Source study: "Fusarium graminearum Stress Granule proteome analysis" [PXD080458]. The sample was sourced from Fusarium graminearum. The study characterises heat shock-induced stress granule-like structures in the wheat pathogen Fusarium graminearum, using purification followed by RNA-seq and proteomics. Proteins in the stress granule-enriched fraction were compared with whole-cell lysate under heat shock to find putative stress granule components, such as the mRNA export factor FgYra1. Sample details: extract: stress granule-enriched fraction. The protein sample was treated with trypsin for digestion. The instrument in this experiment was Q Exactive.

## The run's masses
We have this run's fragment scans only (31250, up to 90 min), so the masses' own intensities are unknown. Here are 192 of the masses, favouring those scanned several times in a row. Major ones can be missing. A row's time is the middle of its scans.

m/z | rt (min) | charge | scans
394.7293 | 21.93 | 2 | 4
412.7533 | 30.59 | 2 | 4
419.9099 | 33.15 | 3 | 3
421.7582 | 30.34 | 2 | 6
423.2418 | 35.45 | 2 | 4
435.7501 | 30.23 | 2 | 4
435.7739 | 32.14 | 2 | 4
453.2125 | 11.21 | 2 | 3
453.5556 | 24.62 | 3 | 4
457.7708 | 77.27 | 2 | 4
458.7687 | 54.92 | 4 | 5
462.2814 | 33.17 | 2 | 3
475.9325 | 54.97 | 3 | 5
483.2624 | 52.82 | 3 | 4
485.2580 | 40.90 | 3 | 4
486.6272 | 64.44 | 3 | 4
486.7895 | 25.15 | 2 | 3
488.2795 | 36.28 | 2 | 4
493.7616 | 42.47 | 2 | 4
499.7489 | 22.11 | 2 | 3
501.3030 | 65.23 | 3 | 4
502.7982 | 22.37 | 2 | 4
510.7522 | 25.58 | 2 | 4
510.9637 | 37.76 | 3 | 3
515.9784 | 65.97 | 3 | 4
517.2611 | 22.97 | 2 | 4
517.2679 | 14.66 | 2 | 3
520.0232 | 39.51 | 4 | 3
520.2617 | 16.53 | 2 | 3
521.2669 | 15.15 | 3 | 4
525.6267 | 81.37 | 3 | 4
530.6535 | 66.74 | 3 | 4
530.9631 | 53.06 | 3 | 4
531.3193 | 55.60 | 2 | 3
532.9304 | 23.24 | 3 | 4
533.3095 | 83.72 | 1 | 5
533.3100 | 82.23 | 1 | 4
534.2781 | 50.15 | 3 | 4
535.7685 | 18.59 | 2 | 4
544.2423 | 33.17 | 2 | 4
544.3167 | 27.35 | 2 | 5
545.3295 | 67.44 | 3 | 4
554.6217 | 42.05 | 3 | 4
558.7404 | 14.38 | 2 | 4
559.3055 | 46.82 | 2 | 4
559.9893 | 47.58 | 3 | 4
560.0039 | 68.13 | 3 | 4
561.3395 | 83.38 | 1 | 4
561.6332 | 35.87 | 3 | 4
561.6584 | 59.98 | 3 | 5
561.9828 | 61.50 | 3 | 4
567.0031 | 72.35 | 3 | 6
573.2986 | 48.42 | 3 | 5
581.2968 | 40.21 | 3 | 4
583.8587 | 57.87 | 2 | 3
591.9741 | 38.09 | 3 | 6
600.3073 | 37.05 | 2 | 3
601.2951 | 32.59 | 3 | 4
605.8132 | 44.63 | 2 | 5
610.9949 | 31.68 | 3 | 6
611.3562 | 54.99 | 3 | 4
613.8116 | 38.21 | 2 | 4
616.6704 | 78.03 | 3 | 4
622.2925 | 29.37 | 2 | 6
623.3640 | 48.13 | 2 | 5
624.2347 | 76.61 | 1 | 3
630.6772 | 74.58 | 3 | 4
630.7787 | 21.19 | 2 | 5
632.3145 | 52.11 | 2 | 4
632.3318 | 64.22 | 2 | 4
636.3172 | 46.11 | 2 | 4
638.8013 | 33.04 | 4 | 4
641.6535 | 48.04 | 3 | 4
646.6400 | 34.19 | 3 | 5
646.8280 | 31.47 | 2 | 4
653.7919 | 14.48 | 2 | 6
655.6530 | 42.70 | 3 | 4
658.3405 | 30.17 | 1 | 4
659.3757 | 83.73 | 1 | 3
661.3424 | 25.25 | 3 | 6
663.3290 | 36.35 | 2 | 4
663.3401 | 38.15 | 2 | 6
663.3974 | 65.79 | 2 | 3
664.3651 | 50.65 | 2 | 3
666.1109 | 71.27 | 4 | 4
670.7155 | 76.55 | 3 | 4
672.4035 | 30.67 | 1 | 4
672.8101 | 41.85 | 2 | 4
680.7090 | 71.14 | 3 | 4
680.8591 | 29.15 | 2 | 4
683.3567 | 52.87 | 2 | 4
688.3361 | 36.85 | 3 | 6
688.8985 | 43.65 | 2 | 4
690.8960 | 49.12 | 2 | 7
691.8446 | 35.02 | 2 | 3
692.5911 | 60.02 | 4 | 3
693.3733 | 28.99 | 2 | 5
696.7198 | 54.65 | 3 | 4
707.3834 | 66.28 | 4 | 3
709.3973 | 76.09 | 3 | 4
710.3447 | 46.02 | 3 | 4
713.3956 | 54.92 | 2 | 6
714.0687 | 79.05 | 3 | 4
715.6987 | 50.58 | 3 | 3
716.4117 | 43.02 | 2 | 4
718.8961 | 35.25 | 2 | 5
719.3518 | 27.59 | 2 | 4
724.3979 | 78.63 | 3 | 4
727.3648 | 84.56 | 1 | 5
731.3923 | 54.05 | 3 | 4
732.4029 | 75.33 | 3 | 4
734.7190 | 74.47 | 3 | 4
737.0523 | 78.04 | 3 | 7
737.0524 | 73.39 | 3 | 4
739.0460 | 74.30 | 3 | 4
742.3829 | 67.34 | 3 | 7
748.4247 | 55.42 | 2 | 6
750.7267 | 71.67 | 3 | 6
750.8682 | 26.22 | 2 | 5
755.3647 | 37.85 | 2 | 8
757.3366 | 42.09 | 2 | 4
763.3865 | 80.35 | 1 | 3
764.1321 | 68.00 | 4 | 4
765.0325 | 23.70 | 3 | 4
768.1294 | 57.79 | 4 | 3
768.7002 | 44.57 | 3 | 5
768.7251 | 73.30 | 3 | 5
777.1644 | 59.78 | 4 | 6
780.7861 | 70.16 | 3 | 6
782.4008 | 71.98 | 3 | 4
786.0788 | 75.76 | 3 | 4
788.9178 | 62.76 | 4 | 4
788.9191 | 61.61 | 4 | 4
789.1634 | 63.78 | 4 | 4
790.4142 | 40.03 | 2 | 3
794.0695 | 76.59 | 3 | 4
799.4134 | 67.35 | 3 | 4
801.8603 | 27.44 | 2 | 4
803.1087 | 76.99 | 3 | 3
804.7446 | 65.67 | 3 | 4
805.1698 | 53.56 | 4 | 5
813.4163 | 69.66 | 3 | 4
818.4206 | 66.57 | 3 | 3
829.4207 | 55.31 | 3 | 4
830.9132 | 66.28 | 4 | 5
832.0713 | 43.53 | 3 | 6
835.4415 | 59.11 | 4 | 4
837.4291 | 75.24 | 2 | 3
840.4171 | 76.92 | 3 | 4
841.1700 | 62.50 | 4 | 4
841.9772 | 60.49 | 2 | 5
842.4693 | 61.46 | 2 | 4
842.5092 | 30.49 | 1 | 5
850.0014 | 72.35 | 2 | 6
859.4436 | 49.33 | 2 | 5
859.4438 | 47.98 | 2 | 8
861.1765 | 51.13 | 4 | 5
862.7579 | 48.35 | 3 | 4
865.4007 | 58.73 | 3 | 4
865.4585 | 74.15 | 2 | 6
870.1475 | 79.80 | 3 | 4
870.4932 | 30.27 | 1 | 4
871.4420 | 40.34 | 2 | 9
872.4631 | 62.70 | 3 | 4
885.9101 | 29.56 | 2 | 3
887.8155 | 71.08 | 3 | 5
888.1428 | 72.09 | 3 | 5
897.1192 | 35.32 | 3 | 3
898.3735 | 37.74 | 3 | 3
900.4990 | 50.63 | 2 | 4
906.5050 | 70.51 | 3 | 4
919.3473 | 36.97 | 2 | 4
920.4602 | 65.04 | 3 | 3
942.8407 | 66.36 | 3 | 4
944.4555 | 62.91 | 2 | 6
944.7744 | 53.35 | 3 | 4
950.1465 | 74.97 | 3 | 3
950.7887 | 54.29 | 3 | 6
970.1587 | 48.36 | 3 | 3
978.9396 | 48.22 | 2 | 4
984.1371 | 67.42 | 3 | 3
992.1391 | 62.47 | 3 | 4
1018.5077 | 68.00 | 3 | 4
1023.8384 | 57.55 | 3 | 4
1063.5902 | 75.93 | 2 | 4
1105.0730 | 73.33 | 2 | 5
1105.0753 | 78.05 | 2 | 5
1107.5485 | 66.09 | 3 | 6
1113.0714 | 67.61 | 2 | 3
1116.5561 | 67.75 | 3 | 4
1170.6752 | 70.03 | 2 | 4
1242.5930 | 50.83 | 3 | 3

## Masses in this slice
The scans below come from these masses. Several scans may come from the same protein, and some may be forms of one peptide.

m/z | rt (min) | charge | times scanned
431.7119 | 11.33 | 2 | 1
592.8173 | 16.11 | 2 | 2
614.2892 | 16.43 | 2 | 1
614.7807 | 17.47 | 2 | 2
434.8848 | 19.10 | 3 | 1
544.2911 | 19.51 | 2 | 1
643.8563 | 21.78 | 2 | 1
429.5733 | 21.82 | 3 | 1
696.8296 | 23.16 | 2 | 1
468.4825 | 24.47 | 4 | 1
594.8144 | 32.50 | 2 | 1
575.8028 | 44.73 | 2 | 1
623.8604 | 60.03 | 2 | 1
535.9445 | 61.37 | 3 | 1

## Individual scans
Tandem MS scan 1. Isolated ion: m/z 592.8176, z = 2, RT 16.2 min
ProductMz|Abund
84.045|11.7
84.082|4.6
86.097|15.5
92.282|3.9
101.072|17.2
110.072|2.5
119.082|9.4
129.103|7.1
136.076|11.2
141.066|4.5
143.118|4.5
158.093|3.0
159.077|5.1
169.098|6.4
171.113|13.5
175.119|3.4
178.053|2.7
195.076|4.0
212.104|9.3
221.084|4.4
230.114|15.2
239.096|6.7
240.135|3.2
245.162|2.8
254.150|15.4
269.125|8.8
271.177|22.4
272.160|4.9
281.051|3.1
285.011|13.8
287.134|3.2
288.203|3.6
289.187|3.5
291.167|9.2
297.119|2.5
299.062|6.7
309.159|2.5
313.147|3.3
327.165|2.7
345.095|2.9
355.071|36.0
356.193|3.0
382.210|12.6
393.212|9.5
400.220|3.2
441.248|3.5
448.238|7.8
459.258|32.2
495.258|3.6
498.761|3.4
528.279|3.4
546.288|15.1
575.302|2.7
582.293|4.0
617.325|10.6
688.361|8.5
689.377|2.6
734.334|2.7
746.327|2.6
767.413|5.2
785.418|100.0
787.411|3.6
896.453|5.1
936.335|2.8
Top hit: LGTQPAASPASGK, probability 0.99
Annotated peaks: 291.17 = y_3 +SGK, 459.26 = y_5 +PA, 546.29 = y_6 +S, 617.33 = y_7 +A, 688.36 = y_8 +A, 785.42 = y_9 +P, 393.21 = y_9++, 171.11 = b_2 +LG, 272.16 = b_3 +T, 400.22 = b_4 +Q, 129.10 = y_1-H2O, 441.25 = y_5-H2O, 528.28 = y_6-H2O, 767.41 = y_9-H2O, 896.45 = y_10-NH3, 448.24 = y_10-H2O++, 498.76 = y_11-H2O++, 254.15 = b_3-H2O, 382.21 = b_4-H2O, 143.12 = a_2, 141.07 = internal GT-H2O, 159.08 = internal GT, 169.10 = internal PA, 212.10 = internal TQ-H2O, 230.11 = internal TQ, 240.14 = internal PAA, 269.13 = internal GTQ-H2O, 287.13 = internal GTQ, 327.17 = internal TQP, 495.26 = internal PAASPA, 84.05 = immonium Q-NH3, 84.08 = immonium K-NH3, 86.10 = immonium L/I, 101.07 = immonium Q

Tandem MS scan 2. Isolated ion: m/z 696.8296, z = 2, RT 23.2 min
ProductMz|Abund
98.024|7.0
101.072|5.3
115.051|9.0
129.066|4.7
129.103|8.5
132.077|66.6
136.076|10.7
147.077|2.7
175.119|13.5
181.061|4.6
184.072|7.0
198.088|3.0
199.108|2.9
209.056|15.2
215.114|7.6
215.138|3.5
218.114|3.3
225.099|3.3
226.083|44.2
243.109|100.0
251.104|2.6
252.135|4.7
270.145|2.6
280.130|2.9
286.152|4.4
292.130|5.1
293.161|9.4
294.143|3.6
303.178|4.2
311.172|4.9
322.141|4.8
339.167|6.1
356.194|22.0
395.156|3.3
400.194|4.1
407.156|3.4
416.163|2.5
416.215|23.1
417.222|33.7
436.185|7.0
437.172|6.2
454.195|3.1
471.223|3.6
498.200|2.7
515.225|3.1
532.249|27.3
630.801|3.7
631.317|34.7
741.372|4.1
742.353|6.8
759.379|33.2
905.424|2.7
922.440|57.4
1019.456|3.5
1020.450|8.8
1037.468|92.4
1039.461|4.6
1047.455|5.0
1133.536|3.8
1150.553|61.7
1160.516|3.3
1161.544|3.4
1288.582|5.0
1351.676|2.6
Top hit: NQIDYQVDNQR, probability 0.99
Annotated peaks: 175.12 = y_1 +R, 303.18 = y_2 +Q, 417.22 = y_3 +N, 532.25 = y_4 +D, 631.32 = y_5 +V, 759.38 = y_6 +Q, 922.44 = y_7 +Y, 1037.47 = y_8 +D, 1150.55 = y_9 +I, 243.11 = b_2 +NQ, 356.19 = b_3 +I, 471.22 = b_4 +D, 286.15 = y_2-NH3, 400.19 = y_3-NH3, 515.23 = y_4-NH3, 741.37 = y_6-H2O, 742.35 = y_6-NH3, 1019.46 = y_8-H2O, 1020.45 = y_8-NH3, 1133.54 = y_9-NH3, 630.80 = y_10-H2O++, 225.10 = b_2-H2O, 226.08 = b_2-NH3, 339.17 = b_3-NH3, 454.20 = b_4-NH3, 215.11 = a_2, 292.13 = internal YQ, 407.16 = internal DYQ, 101.07 = immonium Q, 136.08 = immonium Y

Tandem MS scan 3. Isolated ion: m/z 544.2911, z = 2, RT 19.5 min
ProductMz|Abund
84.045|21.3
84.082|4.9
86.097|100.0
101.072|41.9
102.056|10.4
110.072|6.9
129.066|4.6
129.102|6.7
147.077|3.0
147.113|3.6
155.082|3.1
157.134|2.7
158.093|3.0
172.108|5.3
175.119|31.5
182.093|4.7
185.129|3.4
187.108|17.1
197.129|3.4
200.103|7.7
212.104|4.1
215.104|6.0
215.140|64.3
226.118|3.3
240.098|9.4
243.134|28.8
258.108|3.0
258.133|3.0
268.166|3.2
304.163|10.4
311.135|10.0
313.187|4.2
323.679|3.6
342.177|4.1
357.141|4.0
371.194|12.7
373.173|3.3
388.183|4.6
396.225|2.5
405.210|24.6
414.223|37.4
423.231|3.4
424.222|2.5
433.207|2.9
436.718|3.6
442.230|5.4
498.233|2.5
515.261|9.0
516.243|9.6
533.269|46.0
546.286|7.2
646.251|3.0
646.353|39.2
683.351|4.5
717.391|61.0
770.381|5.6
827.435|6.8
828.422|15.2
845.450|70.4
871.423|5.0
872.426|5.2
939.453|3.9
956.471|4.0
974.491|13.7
Top hit: LEQAIQTER, probability 0.99
Annotated peaks: 175.12 = y_1 +R, 304.16 = y_2 +E, 405.21 = y_3 +T, 533.27 = y_4 +Q, 646.35 = y_5 +I, 323.68 = y_5++, 717.39 = y_6 +A, 845.45 = y_7 +Q, 423.23 = y_7++, 974.49 = y_8 +E, 243.13 = b_2 +LE, 371.19 = b_3 +Q, 442.23 = b_4 +A, 158.09 = y_1-NH3, 388.18 = y_3-NH3, 515.26 = y_4-H2O, 516.24 = y_4-NH3, 258.13 = y_4-H2O++, 827.44 = y_7-H2O, 828.42 = y_7-NH3, 414.22 = y_7-H2O++, 424.22 = b_4-H2O, 215.14 = a_2, 157.13 = internal AI-CO, 172.11 = internal QA-CO, 185.13 = internal AI, 200.10 = internal QA, 240.10 = internal EQ-H2O, 258.11 = internal EQ, 313.19 = internal QAI, 84.05 = immonium E-H2O, 86.10 = immonium L/I, 101.07 = immonium Q, 102.06 = immonium E

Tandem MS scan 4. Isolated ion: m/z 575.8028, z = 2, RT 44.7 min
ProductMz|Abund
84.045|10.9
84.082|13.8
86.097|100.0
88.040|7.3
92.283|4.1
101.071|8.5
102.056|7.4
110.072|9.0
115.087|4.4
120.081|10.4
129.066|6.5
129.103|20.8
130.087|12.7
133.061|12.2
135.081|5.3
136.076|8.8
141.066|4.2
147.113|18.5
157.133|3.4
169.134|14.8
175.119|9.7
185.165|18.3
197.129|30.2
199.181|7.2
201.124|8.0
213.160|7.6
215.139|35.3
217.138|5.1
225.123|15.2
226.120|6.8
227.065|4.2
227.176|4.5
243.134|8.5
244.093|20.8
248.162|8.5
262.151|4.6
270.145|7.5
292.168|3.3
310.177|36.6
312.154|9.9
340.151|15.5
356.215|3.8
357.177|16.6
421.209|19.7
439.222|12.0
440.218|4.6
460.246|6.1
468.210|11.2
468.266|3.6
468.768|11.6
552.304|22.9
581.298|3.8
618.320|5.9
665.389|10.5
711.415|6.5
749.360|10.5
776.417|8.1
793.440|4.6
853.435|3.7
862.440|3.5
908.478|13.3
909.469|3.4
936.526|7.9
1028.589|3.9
Top hit: ELDQLLEYK, probability 0.99
Annotated peaks: 147.11 = y_1 +K, 310.18 = y_2 +Y, 439.22 = y_3 +E, 552.30 = y_4 +L, 665.39 = y_5 +L, 793.44 = y_6 +Q, 908.48 = y_7 +D, 243.13 = b_2 +EL, 129.10 = y_1-H2O, 130.09 = y_1-NH3, 292.17 = y_2-H2O, 421.21 = y_3-H2O, 776.42 = y_6-NH3, 225.12 = b_2-H2O, 340.15 = b_3-H2O, 468.21 = b_4-H2O, 581.30 = b_5-H2O, 102.06 = a_1, 215.14 = a_2, 199.18 = internal LL-CO, 227.18 = internal LL, 244.09 = internal DQ, 357.18 = internal LDQ, 84.05 = immonium E-H2O, 84.08 = immonium K-NH3, 86.10 = immonium L/I, 88.04 = immonium D, 101.07 = immonium Q, 136.08 = immonium Y

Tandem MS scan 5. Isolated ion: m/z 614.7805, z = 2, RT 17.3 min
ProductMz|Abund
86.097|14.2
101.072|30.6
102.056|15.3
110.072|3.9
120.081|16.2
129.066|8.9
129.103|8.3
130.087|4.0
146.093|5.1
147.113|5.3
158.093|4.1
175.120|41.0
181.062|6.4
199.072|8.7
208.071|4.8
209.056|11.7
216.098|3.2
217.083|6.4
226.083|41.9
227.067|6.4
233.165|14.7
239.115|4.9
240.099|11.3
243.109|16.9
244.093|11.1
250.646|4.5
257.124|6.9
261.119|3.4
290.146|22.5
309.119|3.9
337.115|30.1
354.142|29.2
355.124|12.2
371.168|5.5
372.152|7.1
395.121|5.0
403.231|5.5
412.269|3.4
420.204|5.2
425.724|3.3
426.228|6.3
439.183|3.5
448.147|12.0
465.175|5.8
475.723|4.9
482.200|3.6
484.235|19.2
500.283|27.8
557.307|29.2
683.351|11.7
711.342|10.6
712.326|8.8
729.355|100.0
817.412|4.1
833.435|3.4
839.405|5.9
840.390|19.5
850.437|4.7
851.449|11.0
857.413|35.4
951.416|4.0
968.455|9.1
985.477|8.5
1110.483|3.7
Top hit: ENQQN[+0.9840]GGPLDR, probability 0.95
Annotated peaks: 175.12 = y_1 +R, 290.15 = y_2 +D, 403.23 = y_3 +L, 500.28 = y_4 +P, 557.31 = y_5 +G, 729.36 = y_7 +N[+0.9840]G, 857.41 = y_8 +Q, 985.48 = y_9 +Q, 244.09 = b_2 +EN, 372.15 = b_3 +Q, 158.09 = y_1-NH3, 711.34 = y_7-H2O, 712.33 = y_7-NH3, 839.41 = y_8-H2O, 840.39 = y_8-NH3, 420.20 = y_8-H2O++, 484.24 = y_9-H2O++, 226.08 = b_2-H2O, 227.07 = b_2-NH3, 354.14 = b_3-H2O, 355.12 = b_3-NH3, 482.20 = b_4-H2O, 102.06 = a_1, 216.10 = a_2, 243.11 = internal NQ, 257.12 = internal QQ, 371.17 = internal NQQ, 86.10 = immonium L/I, 101.07 = immonium Q

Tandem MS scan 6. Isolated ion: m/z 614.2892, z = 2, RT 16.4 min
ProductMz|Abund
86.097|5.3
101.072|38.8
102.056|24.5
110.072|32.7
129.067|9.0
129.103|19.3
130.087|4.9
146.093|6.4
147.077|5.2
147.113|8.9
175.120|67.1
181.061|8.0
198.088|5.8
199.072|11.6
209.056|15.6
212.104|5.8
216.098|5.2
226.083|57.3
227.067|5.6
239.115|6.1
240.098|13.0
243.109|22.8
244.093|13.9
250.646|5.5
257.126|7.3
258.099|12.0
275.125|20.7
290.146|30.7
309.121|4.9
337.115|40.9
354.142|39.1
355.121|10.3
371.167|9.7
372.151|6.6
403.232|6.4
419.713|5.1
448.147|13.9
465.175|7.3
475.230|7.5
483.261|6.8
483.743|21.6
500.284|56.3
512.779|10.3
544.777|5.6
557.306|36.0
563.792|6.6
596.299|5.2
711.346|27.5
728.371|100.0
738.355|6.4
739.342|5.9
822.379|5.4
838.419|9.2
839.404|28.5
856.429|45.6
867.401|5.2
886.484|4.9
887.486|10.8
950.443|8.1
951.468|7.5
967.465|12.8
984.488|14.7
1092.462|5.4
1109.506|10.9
Relative to scan 5, this peptide measures about 0.98 Da lighter. The peaks in common include scan 5's b_2, b_3, y_1, y_2, y_3, y_4 and y_5. Moved by the same mass: that scan's y_7 to 728.37, y_8 to 856.43, y_9 to 984.49.
Top hit: ENQQNGGPLDR, probability 0.99
Annotated peaks: 175.12 = y_1 +R, 290.15 = y_2 +D, 403.23 = y_3 +L, 500.28 = y_4 +P, 557.31 = y_5 +G, 728.37 = y_7 +NG, 856.43 = y_8 +Q, 984.49 = y_9 +Q, 244.09 = b_2 +EN, 372.15 = b_3 +Q, 483.26 = y_4-NH3, 711.35 = y_7-NH3, 838.42 = y_8-H2O, 839.40 = y_8-NH3, 419.71 = y_8-H2O++, 967.47 = y_9-NH3, 483.74 = y_9-H2O++, 226.08 = b_2-H2O, 227.07 = b_2-NH3, 354.14 = b_3-H2O, 102.06 = a_1, 216.10 = a_2, 212.10 = internal GGP, 243.11 = internal NQ, 257.13 = internal QQ, 371.17 = internal NQQ, 86.10 = immonium L/I, 101.07 = immonium Q

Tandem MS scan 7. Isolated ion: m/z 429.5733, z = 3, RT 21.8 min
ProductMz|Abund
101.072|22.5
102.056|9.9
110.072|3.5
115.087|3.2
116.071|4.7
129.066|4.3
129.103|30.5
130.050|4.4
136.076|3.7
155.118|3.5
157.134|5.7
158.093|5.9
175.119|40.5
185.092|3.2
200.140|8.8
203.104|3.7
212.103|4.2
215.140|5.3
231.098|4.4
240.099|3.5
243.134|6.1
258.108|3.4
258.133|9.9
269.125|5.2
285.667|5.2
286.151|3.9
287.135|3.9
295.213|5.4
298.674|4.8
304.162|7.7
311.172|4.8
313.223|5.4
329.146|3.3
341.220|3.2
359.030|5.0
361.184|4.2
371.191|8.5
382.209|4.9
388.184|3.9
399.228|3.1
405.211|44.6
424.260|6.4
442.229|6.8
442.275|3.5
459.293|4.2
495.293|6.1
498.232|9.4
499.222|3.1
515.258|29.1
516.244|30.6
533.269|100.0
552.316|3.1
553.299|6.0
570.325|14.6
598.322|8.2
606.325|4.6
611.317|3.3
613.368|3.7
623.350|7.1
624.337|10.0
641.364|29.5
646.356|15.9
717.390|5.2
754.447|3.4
Compared with scan 3, this peptide measures about 199.13 Da heavier. The peaks in common include scan 3's y_1, y_2, y_3, y_4, y_5 and y_6. Moved by the same mass: that scan's b_3 to 570.33 (b_5 here), b_4 to 641.36 (b_6 here).
Top hit: AKLEQAIQTER, probability 0.98
Annotated peaks: 175.12 = y_1 +R, 304.16 = y_2 +E, 405.21 = y_3 +T, 533.27 = y_4 +Q, 646.36 = y_5 +I, 717.39 = y_6 +A, 200.14 = b_2 +AK, 313.22 = b_3 +L, 570.33 = b_5 +EQ, 285.67 = b_5++, 641.36 = b_6 +A, 754.45 = b_7 +I, 158.09 = y_1-NH3, 286.15 = y_2-H2O, 287.14 = y_2-NH3, 388.18 = y_3-NH3, 515.26 = y_4-H2O, 516.24 = y_4-NH3, 258.13 = y_4-H2O++, 295.21 = b_3-H2O, 424.26 = b_4-H2O, 552.32 = b_5-H2O, 553.30 = b_5-NH3, 623.35 = b_6-H2O, 624.34 = b_6-NH3, 613.37 = a_6, 203.10 = internal TE-CO, 215.14 = internal LE-CO, 231.10 = internal TE, 240.10 = internal EQ-H2O, 243.13 = internal LE, 258.11 = internal EQ, 329.15 = internal EQA, 371.19 = internal LEQ, 442.23 = internal LEQA, 101.07 = immonium Q, 102.06 = immonium E

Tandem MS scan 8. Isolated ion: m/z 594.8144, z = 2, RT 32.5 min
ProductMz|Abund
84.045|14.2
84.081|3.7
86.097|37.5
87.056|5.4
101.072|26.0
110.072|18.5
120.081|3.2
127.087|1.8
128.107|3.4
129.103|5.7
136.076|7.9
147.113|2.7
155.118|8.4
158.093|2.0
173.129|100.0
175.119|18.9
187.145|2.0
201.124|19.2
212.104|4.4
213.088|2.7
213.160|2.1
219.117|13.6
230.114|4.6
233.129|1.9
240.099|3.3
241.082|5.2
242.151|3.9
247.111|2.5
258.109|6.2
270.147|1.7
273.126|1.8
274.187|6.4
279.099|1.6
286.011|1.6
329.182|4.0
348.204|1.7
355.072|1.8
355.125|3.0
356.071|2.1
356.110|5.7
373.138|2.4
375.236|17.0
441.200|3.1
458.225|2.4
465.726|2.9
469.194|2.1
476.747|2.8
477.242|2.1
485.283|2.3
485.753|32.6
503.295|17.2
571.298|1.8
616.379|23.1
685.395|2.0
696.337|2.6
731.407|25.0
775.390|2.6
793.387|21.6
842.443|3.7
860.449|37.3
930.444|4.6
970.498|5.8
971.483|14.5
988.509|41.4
Top hit: SIQEDLQTVR, probability 0.99
Annotated peaks: 175.12 = y_1 +R, 274.19 = y_2 +V, 375.24 = y_3 +T, 503.30 = y_4 +Q, 616.38 = y_5 +L, 731.41 = y_6 +D, 860.45 = y_7 +E, 988.51 = y_8 +Q, 201.12 = b_2 +SI, 329.18 = b_3 +Q, 458.23 = b_4 +E, 158.09 = y_1-NH3, 485.28 = y_4-H2O, 842.44 = y_7-H2O, 970.50 = y_8-H2O, 971.48 = y_8-NH3, 485.75 = y_8-H2O++, 441.20 = b_4-NH3, 173.13 = a_2, 212.10 = internal QT-H2O, 230.11 = internal QT, 240.10 = internal QE-H2O, 242.15 = internal IQ, 258.11 = internal QE, 355.13 = internal QED-H2O, 373.14 = internal QED, 84.05 = immonium E-H2O, 86.10 = immonium L/I, 101.07 = immonium Q

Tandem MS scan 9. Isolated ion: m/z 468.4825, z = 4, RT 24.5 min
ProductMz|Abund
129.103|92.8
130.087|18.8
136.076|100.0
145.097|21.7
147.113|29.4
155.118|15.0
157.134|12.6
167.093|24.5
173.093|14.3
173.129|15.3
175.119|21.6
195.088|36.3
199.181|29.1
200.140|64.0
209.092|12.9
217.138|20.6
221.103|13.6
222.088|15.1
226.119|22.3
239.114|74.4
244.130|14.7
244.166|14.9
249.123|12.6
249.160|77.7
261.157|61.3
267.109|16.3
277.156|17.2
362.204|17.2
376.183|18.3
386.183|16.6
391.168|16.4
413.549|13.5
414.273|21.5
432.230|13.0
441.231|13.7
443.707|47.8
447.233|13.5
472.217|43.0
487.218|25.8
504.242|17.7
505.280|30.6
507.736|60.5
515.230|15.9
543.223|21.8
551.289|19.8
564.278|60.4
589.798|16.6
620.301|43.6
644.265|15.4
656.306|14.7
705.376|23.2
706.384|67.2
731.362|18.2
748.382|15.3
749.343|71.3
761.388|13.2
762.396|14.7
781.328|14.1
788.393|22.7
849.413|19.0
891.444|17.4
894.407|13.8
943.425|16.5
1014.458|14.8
Top hit: THFEEHIKPTFQDNK, probability 0.99
Annotated peaks: 147.11 = y_1 +K, 261.16 = y_2 +N, 376.18 = y_3 +D, 504.24 = y_4 +Q, 849.41 = y_7 +PTF, 239.11 = b_2 +TH, 386.18 = b_3 +F, 515.23 = b_4 +E, 644.27 = b_5 +E, 781.33 = b_6 +H, 391.17 = b_6++, 894.41 = b_7 +I, 129.10 = y_1-H2O, 130.09 = y_1-NH3, 244.13 = y_2-NH3, 487.22 = y_4-NH3, 221.10 = b_2-H2O, 543.22 = internal HFEE

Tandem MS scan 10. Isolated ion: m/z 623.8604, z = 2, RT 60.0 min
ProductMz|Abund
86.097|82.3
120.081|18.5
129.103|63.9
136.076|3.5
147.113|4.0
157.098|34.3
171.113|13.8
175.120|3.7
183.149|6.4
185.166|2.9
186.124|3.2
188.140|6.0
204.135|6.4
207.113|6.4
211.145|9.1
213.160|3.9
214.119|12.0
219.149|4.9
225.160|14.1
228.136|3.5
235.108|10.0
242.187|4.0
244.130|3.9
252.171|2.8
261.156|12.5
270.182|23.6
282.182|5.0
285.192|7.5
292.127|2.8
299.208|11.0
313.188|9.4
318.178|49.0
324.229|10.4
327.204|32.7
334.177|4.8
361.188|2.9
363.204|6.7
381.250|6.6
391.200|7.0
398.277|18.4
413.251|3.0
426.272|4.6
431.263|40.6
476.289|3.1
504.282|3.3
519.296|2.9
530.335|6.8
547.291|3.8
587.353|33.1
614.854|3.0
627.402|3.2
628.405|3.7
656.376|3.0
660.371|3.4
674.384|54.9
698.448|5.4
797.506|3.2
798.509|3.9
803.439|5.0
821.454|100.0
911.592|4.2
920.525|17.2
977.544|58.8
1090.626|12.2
Top hit: GVLGVFSGVLGGGK, probability 0.99
Annotated peaks: 147.11 = y_1 +K, 204.14 = y_2 +G, 261.16 = y_3 +G, 318.18 = y_4 +G, 431.26 = y_5 +L, 530.34 = y_6 +V, 587.35 = y_7 +G, 674.38 = y_8 +S, 821.45 = y_9 +F, 920.53 = y_10 +V, 977.54 = y_11 +G, 1090.63 = y_12 +L, 157.10 = b_2 +GV, 270.18 = b_3 +L, 327.20 = b_4 +G, 426.27 = b_5 +V, 660.37 = b_7 +FS, 186.12 = y_2-H2O, 244.13 = y_3-NH3, 656.38 = y_8-H2O, 803.44 = y_9-H2O, 252.17 = b_3-H2O, 129.10 = a_2, 242.19 = a_3, 299.21 = a_4, 398.28 = a_5, 614.85 = prec-H2O++, 171.11 = internal LG, 185.17 = internal VL-CO, 207.11 = internal FS-CO, 213.16 = internal VL, 228.14 = internal LGG, 235.11 = internal FS, 292.13 = internal FSG, 334.18 = internal VFS, 391.20 = internal GVFS, 86.10 = immonium L/I, 120.08 = immonium F

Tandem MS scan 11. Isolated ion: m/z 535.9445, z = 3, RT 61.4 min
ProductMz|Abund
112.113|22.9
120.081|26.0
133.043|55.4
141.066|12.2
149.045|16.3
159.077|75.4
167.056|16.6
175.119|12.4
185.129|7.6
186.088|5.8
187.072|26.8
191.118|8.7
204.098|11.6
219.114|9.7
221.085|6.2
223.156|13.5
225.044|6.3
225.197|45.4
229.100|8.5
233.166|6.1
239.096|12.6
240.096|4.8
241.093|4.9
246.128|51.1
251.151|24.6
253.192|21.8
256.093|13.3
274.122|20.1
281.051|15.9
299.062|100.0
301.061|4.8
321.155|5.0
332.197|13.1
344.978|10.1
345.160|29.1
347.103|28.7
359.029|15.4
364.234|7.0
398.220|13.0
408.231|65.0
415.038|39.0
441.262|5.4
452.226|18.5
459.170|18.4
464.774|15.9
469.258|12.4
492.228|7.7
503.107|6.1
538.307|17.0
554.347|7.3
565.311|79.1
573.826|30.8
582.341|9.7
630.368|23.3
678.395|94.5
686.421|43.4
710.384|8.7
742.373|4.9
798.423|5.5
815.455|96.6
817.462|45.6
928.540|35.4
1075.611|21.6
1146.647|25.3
Top hit: DAC[+57.0215]LAFLHILNYR, probability 0.99
Annotated peaks: 175.12 = y_1 +R, 452.23 = y_3 +NY, 565.31 = y_4 +L, 678.40 = y_5 +I, 815.46 = y_6 +H, 408.23 = y_6++, 928.54 = y_7 +L, 464.77 = y_7++, 1075.61 = y_8 +F, 538.31 = y_8++, 1146.65 = y_9 +A, 573.83 = y_9++, 630.37 = y_10++ +L, 710.38 = y_11++ +C[+57.0215], 187.07 = b_2 +DA, 347.10 = b_3 +C[+57.0215], 321.16 = y_2-NH3, 798.42 = y_6-NH3, 159.08 = a_2, 185.13 = internal LA, 191.12 = internal AF-CO, 219.11 = internal AF, 223.16 = internal LH-CO, 246.13 = internal C[+57.0215]L-CO, 251.15 = internal LH, 274.12 = internal C[+57.0215]L, 332.20 = internal LAF, 345.16 = internal AC[+57.0215]L, 364.23 = internal LHI, 398.22 = internal FLH, 469.26 = internal AFLH, 492.23 = internal C[+57.0215]LAF, 120.08 = immonium F, 133.04 = immonium C(cam)

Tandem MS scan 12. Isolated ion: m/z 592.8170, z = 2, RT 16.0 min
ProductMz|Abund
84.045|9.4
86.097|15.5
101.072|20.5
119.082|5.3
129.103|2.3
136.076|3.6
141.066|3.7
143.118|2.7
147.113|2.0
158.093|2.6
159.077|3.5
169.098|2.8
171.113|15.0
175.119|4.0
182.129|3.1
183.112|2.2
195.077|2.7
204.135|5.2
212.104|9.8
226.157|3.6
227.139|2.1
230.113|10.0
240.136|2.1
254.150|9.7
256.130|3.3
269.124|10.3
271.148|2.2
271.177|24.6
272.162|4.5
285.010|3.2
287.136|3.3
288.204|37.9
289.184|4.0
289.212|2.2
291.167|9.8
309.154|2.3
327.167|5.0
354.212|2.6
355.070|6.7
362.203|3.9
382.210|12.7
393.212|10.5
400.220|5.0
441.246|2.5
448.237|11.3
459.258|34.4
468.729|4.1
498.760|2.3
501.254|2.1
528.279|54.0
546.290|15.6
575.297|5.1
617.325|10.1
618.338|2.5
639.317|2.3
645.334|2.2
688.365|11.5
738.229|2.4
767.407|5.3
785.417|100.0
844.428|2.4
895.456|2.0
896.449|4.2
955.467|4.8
The same precursor as scan 1 and at about the same time. The peaks in common include scan 1's b_4, y_3, y_5, y_6, y_7, y_8, y_9 and y_9++.
Top hit: LGTQPAASPASGK, probability 0.99
Annotated peaks: 147.11 = y_1 +K, 204.14 = y_2 +G, 291.17 = y_3 +S, 362.20 = y_4 +A, 459.26 = y_5 +P, 546.29 = y_6 +S, 617.33 = y_7 +A, 688.37 = y_8 +A, 785.42 = y_9 +P, 393.21 = y_9++, 171.11 = b_2 +LG, 272.16 = b_3 +T, 400.22 = b_4 +Q, 129.10 = y_1-H2O, 441.25 = y_5-H2O, 528.28 = y_6-H2O, 767.41 = y_9-H2O, 896.45 = y_10-NH3, 448.24 = y_10-H2O++, 498.76 = y_11-H2O++, 254.15 = b_3-H2O, 382.21 = b_4-H2O, 143.12 = a_2, 141.07 = internal GT-H2O, 159.08 = internal GT, 169.10 = internal PA, 212.10 = internal TQ-H2O, 230.11 = internal TQ, 240.14 = internal PAA, 256.13 = internal ASP, 269.12 = internal GTQ-H2O, 287.14 = internal GTQ, 309.15 = internal TQP-H2O, 327.17 = internal TQP, 84.05 = immonium Q-NH3, 86.10 = immonium L/I, 101.07 = immonium Q

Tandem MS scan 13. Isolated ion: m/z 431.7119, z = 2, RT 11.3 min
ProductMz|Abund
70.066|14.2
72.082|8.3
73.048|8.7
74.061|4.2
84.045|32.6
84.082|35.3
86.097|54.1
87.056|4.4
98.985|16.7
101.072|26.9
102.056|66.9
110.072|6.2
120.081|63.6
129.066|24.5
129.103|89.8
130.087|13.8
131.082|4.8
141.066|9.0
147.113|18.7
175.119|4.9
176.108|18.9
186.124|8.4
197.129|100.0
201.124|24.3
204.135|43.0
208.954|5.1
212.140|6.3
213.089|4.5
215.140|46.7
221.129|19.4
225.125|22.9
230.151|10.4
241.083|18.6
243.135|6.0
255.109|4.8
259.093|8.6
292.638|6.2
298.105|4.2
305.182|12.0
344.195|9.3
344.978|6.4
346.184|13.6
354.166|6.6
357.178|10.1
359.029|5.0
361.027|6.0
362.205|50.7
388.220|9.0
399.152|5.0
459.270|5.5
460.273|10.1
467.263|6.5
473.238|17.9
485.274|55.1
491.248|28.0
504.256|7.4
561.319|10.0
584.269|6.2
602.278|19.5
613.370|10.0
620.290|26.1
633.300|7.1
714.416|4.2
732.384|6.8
Top hit: ELEEGTGK, probability 0.99
Annotated peaks: 147.11 = y_1 +K, 204.14 = y_2 +G, 305.18 = y_3 +T, 362.21 = y_4 +G, 491.25 = y_5 +E, 620.29 = y_6 +E, 243.14 = b_2 +EL, 129.10 = y_1-H2O, 130.09 = y_1-NH3, 186.12 = y_2-H2O, 344.20 = y_4-H2O, 473.24 = y_5-H2O, 602.28 = y_6-H2O, 225.13 = b_2-H2O, 354.17 = b_3-H2O, 102.06 = a_1, 215.14 = a_2, 74.06 = immonium T, 84.05 = immonium E-H2O, 84.08 = immonium K-NH3, 86.10 = immonium L/I

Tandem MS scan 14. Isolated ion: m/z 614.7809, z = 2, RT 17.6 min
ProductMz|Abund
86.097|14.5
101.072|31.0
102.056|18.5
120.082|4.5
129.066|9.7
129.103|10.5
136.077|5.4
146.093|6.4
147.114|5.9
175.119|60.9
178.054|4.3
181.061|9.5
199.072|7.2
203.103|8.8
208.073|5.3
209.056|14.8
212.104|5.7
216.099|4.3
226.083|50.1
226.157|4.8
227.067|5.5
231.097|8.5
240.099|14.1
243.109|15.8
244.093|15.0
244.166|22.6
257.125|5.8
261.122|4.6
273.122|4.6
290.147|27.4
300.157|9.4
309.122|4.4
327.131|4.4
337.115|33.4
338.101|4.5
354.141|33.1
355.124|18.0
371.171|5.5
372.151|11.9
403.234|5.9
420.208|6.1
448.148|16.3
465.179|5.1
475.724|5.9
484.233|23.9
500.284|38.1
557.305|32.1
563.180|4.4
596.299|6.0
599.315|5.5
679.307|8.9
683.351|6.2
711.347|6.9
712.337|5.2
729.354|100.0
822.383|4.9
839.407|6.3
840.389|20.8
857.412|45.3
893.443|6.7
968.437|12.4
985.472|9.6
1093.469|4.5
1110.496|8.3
Same precursor as scan 5 and at about the same time. The peaks in common include scan 5's y_1, y_2, y_3, y_4, y_5, y_7, y_8 and y_9.
Top hit: ENQQN[+0.9840]GGPLDR, probability 0.95
Annotated peaks: 175.12 = y_1 +R, 290.15 = y_2 +D, 403.23 = y_3 +L, 500.28 = y_4 +P, 557.31 = y_5 +G, 729.35 = y_7 +N[+0.9840]G, 857.41 = y_8 +Q, 985.47 = y_9 +Q, 244.09 = b_2 +EN, 372.15 = b_3 +Q, 273.12 = y_2-NH3, 711.35 = y_7-H2O, 839.41 = y_8-H2O, 840.39 = y_8-NH3, 420.21 = y_8-H2O++, 968.44 = y_9-NH3, 484.23 = y_9-H2O++, 226.08 = b_2-H2O, 227.07 = b_2-NH3, 354.14 = b_3-H2O, 355.12 = b_3-NH3, 102.06 = a_1, 216.10 = a_2, 212.10 = internal GGP, 243.11 = internal NQ, 257.13 = internal QQ, 327.13 = internal N[+0.9840]GGP, 371.17 = internal NQQ, 86.10 = immonium L/I, 101.07 = immonium Q

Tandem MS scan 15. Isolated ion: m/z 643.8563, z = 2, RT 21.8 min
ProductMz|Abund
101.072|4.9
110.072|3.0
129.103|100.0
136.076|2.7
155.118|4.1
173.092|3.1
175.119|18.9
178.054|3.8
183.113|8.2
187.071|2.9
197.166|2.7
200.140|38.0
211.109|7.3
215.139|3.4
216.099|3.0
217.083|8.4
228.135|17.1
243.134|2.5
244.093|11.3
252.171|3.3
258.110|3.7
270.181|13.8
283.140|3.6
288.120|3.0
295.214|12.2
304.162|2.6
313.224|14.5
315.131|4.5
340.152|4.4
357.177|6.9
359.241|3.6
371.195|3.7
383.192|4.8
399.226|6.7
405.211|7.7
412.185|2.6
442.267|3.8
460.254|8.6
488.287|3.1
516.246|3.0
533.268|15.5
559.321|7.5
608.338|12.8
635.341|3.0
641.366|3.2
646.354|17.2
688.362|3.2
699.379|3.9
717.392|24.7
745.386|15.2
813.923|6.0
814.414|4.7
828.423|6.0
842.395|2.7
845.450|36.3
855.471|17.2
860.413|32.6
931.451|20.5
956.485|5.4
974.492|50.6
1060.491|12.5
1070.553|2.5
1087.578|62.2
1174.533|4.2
Same neutral mass as scan 7, in a different charge state and at about the same time. Recurring here: that scan's b_3, b_6, y_1, y_2, y_3, y_4, y_5 and y_6.
Top hit: AKLEQAIQTER, probability 0.99
Annotated peaks: 175.12 = y_1 +R, 304.16 = y_2 +E, 405.21 = y_3 +T, 533.27 = y_4 +Q, 646.35 = y_5 +I, 717.39 = y_6 +A, 845.45 = y_7 +Q, 974.49 = y_8 +E, 1087.58 = y_9 +L, 608.34 = y_10++ +K, 200.14 = b_2 +AK, 313.22 = b_3 +L, 442.27 = b_4 +E, 641.37 = b_6 +QA, 516.25 = y_4-NH3, 699.38 = y_6-H2O, 828.42 = y_7-NH3, 956.49 = y_8-H2O, 1070.55 = y_9-NH3, 183.11 = b_2-NH3, 295.21 = b_3-H2O, 635.34 = prec-NH3++, 215.14 = internal LE-CO, 243.13 = internal LE, 258.11 = internal EQ, 371.20 = internal LEQ, 101.07 = immonium Q

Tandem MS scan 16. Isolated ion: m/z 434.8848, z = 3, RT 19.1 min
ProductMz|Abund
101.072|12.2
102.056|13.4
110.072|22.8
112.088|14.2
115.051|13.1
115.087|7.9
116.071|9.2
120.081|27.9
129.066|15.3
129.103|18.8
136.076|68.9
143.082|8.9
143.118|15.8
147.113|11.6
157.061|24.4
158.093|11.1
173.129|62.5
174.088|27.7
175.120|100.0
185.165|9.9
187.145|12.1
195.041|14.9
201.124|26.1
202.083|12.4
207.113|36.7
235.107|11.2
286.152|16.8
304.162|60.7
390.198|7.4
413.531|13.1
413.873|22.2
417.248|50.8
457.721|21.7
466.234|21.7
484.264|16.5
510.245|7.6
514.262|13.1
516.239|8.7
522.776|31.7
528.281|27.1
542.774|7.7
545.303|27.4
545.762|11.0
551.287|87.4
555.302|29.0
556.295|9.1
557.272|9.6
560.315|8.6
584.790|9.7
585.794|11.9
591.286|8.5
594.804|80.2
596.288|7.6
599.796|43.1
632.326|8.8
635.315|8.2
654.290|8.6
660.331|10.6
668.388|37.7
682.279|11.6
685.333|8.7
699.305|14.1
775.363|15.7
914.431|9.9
Top hit: NSGLRDDQLER, probability 0.99
Annotated peaks: 175.12 = y_1 +R, 304.16 = y_2 +E, 417.25 = y_3 +L, 545.30 = y_4 +Q, 660.33 = y_5 +D, 775.36 = y_6 +D, 466.23 = y_7++ +R, 522.78 = y_8++ +L, 551.29 = y_9++ +G, 594.80 = y_10++ +S, 202.08 = b_2 +NS, 158.09 = y_1-NH3, 286.15 = y_2-H2O, 914.43 = y_7-NH3, 457.72 = y_7-NH3++, 514.26 = y_8-NH3++, 542.77 = y_9-NH3++, 585.79 = y_10-H2O++, 174.09 = a_2, 101.07 = immonium Q, 102.06 = immonium E, 112.09 = immonium R-NH3

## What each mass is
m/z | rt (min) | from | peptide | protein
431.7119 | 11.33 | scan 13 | ELEEGTGK | Endocytosis protein 3 (A0A4V6J8X8)
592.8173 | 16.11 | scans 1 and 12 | LGTQPAASPASGK | Cytochrome oxidase c assembly domain-containing protein (A0A4U9F0P1)
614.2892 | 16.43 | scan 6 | ENQQNGGPLDR | Cytochrome oxidase c assembly domain-containing protein (A0A4U9F0P1)
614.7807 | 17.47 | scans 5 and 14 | ENQQN[+0.9840]GGPLDR | Cytochrome oxidase c assembly domain-containing protein (A0A4U9F0P1)
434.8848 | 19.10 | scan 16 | NSGLRDDQLER | Endocytosis protein 3 (A0A4V6J8X8)
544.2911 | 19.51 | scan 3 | LEQAIQTER | Cytochrome oxidase c assembly domain-containing protein (A0A4U9F0P1)
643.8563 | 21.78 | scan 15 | AKLEQAIQTER | Cytochrome oxidase c assembly domain-containing protein (A0A4U9F0P1)
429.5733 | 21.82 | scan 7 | AKLEQAIQTER | Cytochrome oxidase c assembly domain-containing protein (A0A4U9F0P1)
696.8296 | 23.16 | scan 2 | NQIDYQVDNQR | Endocytosis protein 3 (A0A4V6J8X8)
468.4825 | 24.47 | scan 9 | THFEEHIKPTFQDNK | Cytochrome oxidase c assembly domain-containing protein (A0A4U9F0P1)
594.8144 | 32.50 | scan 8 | SIQEDLQTVR | Endocytosis protein 3 (A0A4V6J8X8)
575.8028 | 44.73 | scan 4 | ELDQLLEYK | Endocytosis protein 3 (A0A4V6J8X8)
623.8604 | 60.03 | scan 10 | GVLGVFSGVLGGGK | Cytochrome oxidase c assembly domain-containing protein (A0A4U9F0P1)
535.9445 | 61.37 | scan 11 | DAC[+57.0215]LAFLHILNYR | Endocytosis protein 3 (A0A4V6J8X8)

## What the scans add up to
- Scans 1, 3, 5, 6, 7, 9, 10, 12, 14 and 15: 6 peptides of Cytochrome oxidase c assembly domain-containing protein (FUG_LOCUS831, A0A4U9F0P1, Gibberella zeae). These scans cover residues 169-183, 197-210 and 238-272 of its 278 residues.
- Scans 2, 4, 8, 11, 13 and 16: 6 peptides of Endocytosis protein 3 (FUG_LOCUS462764, A0A4V6J8X8, Gibberella zeae). These scans cover residues 38-48, 193-205, 226-236, 328-336, 342-349 and 358-367 of its 397 residues.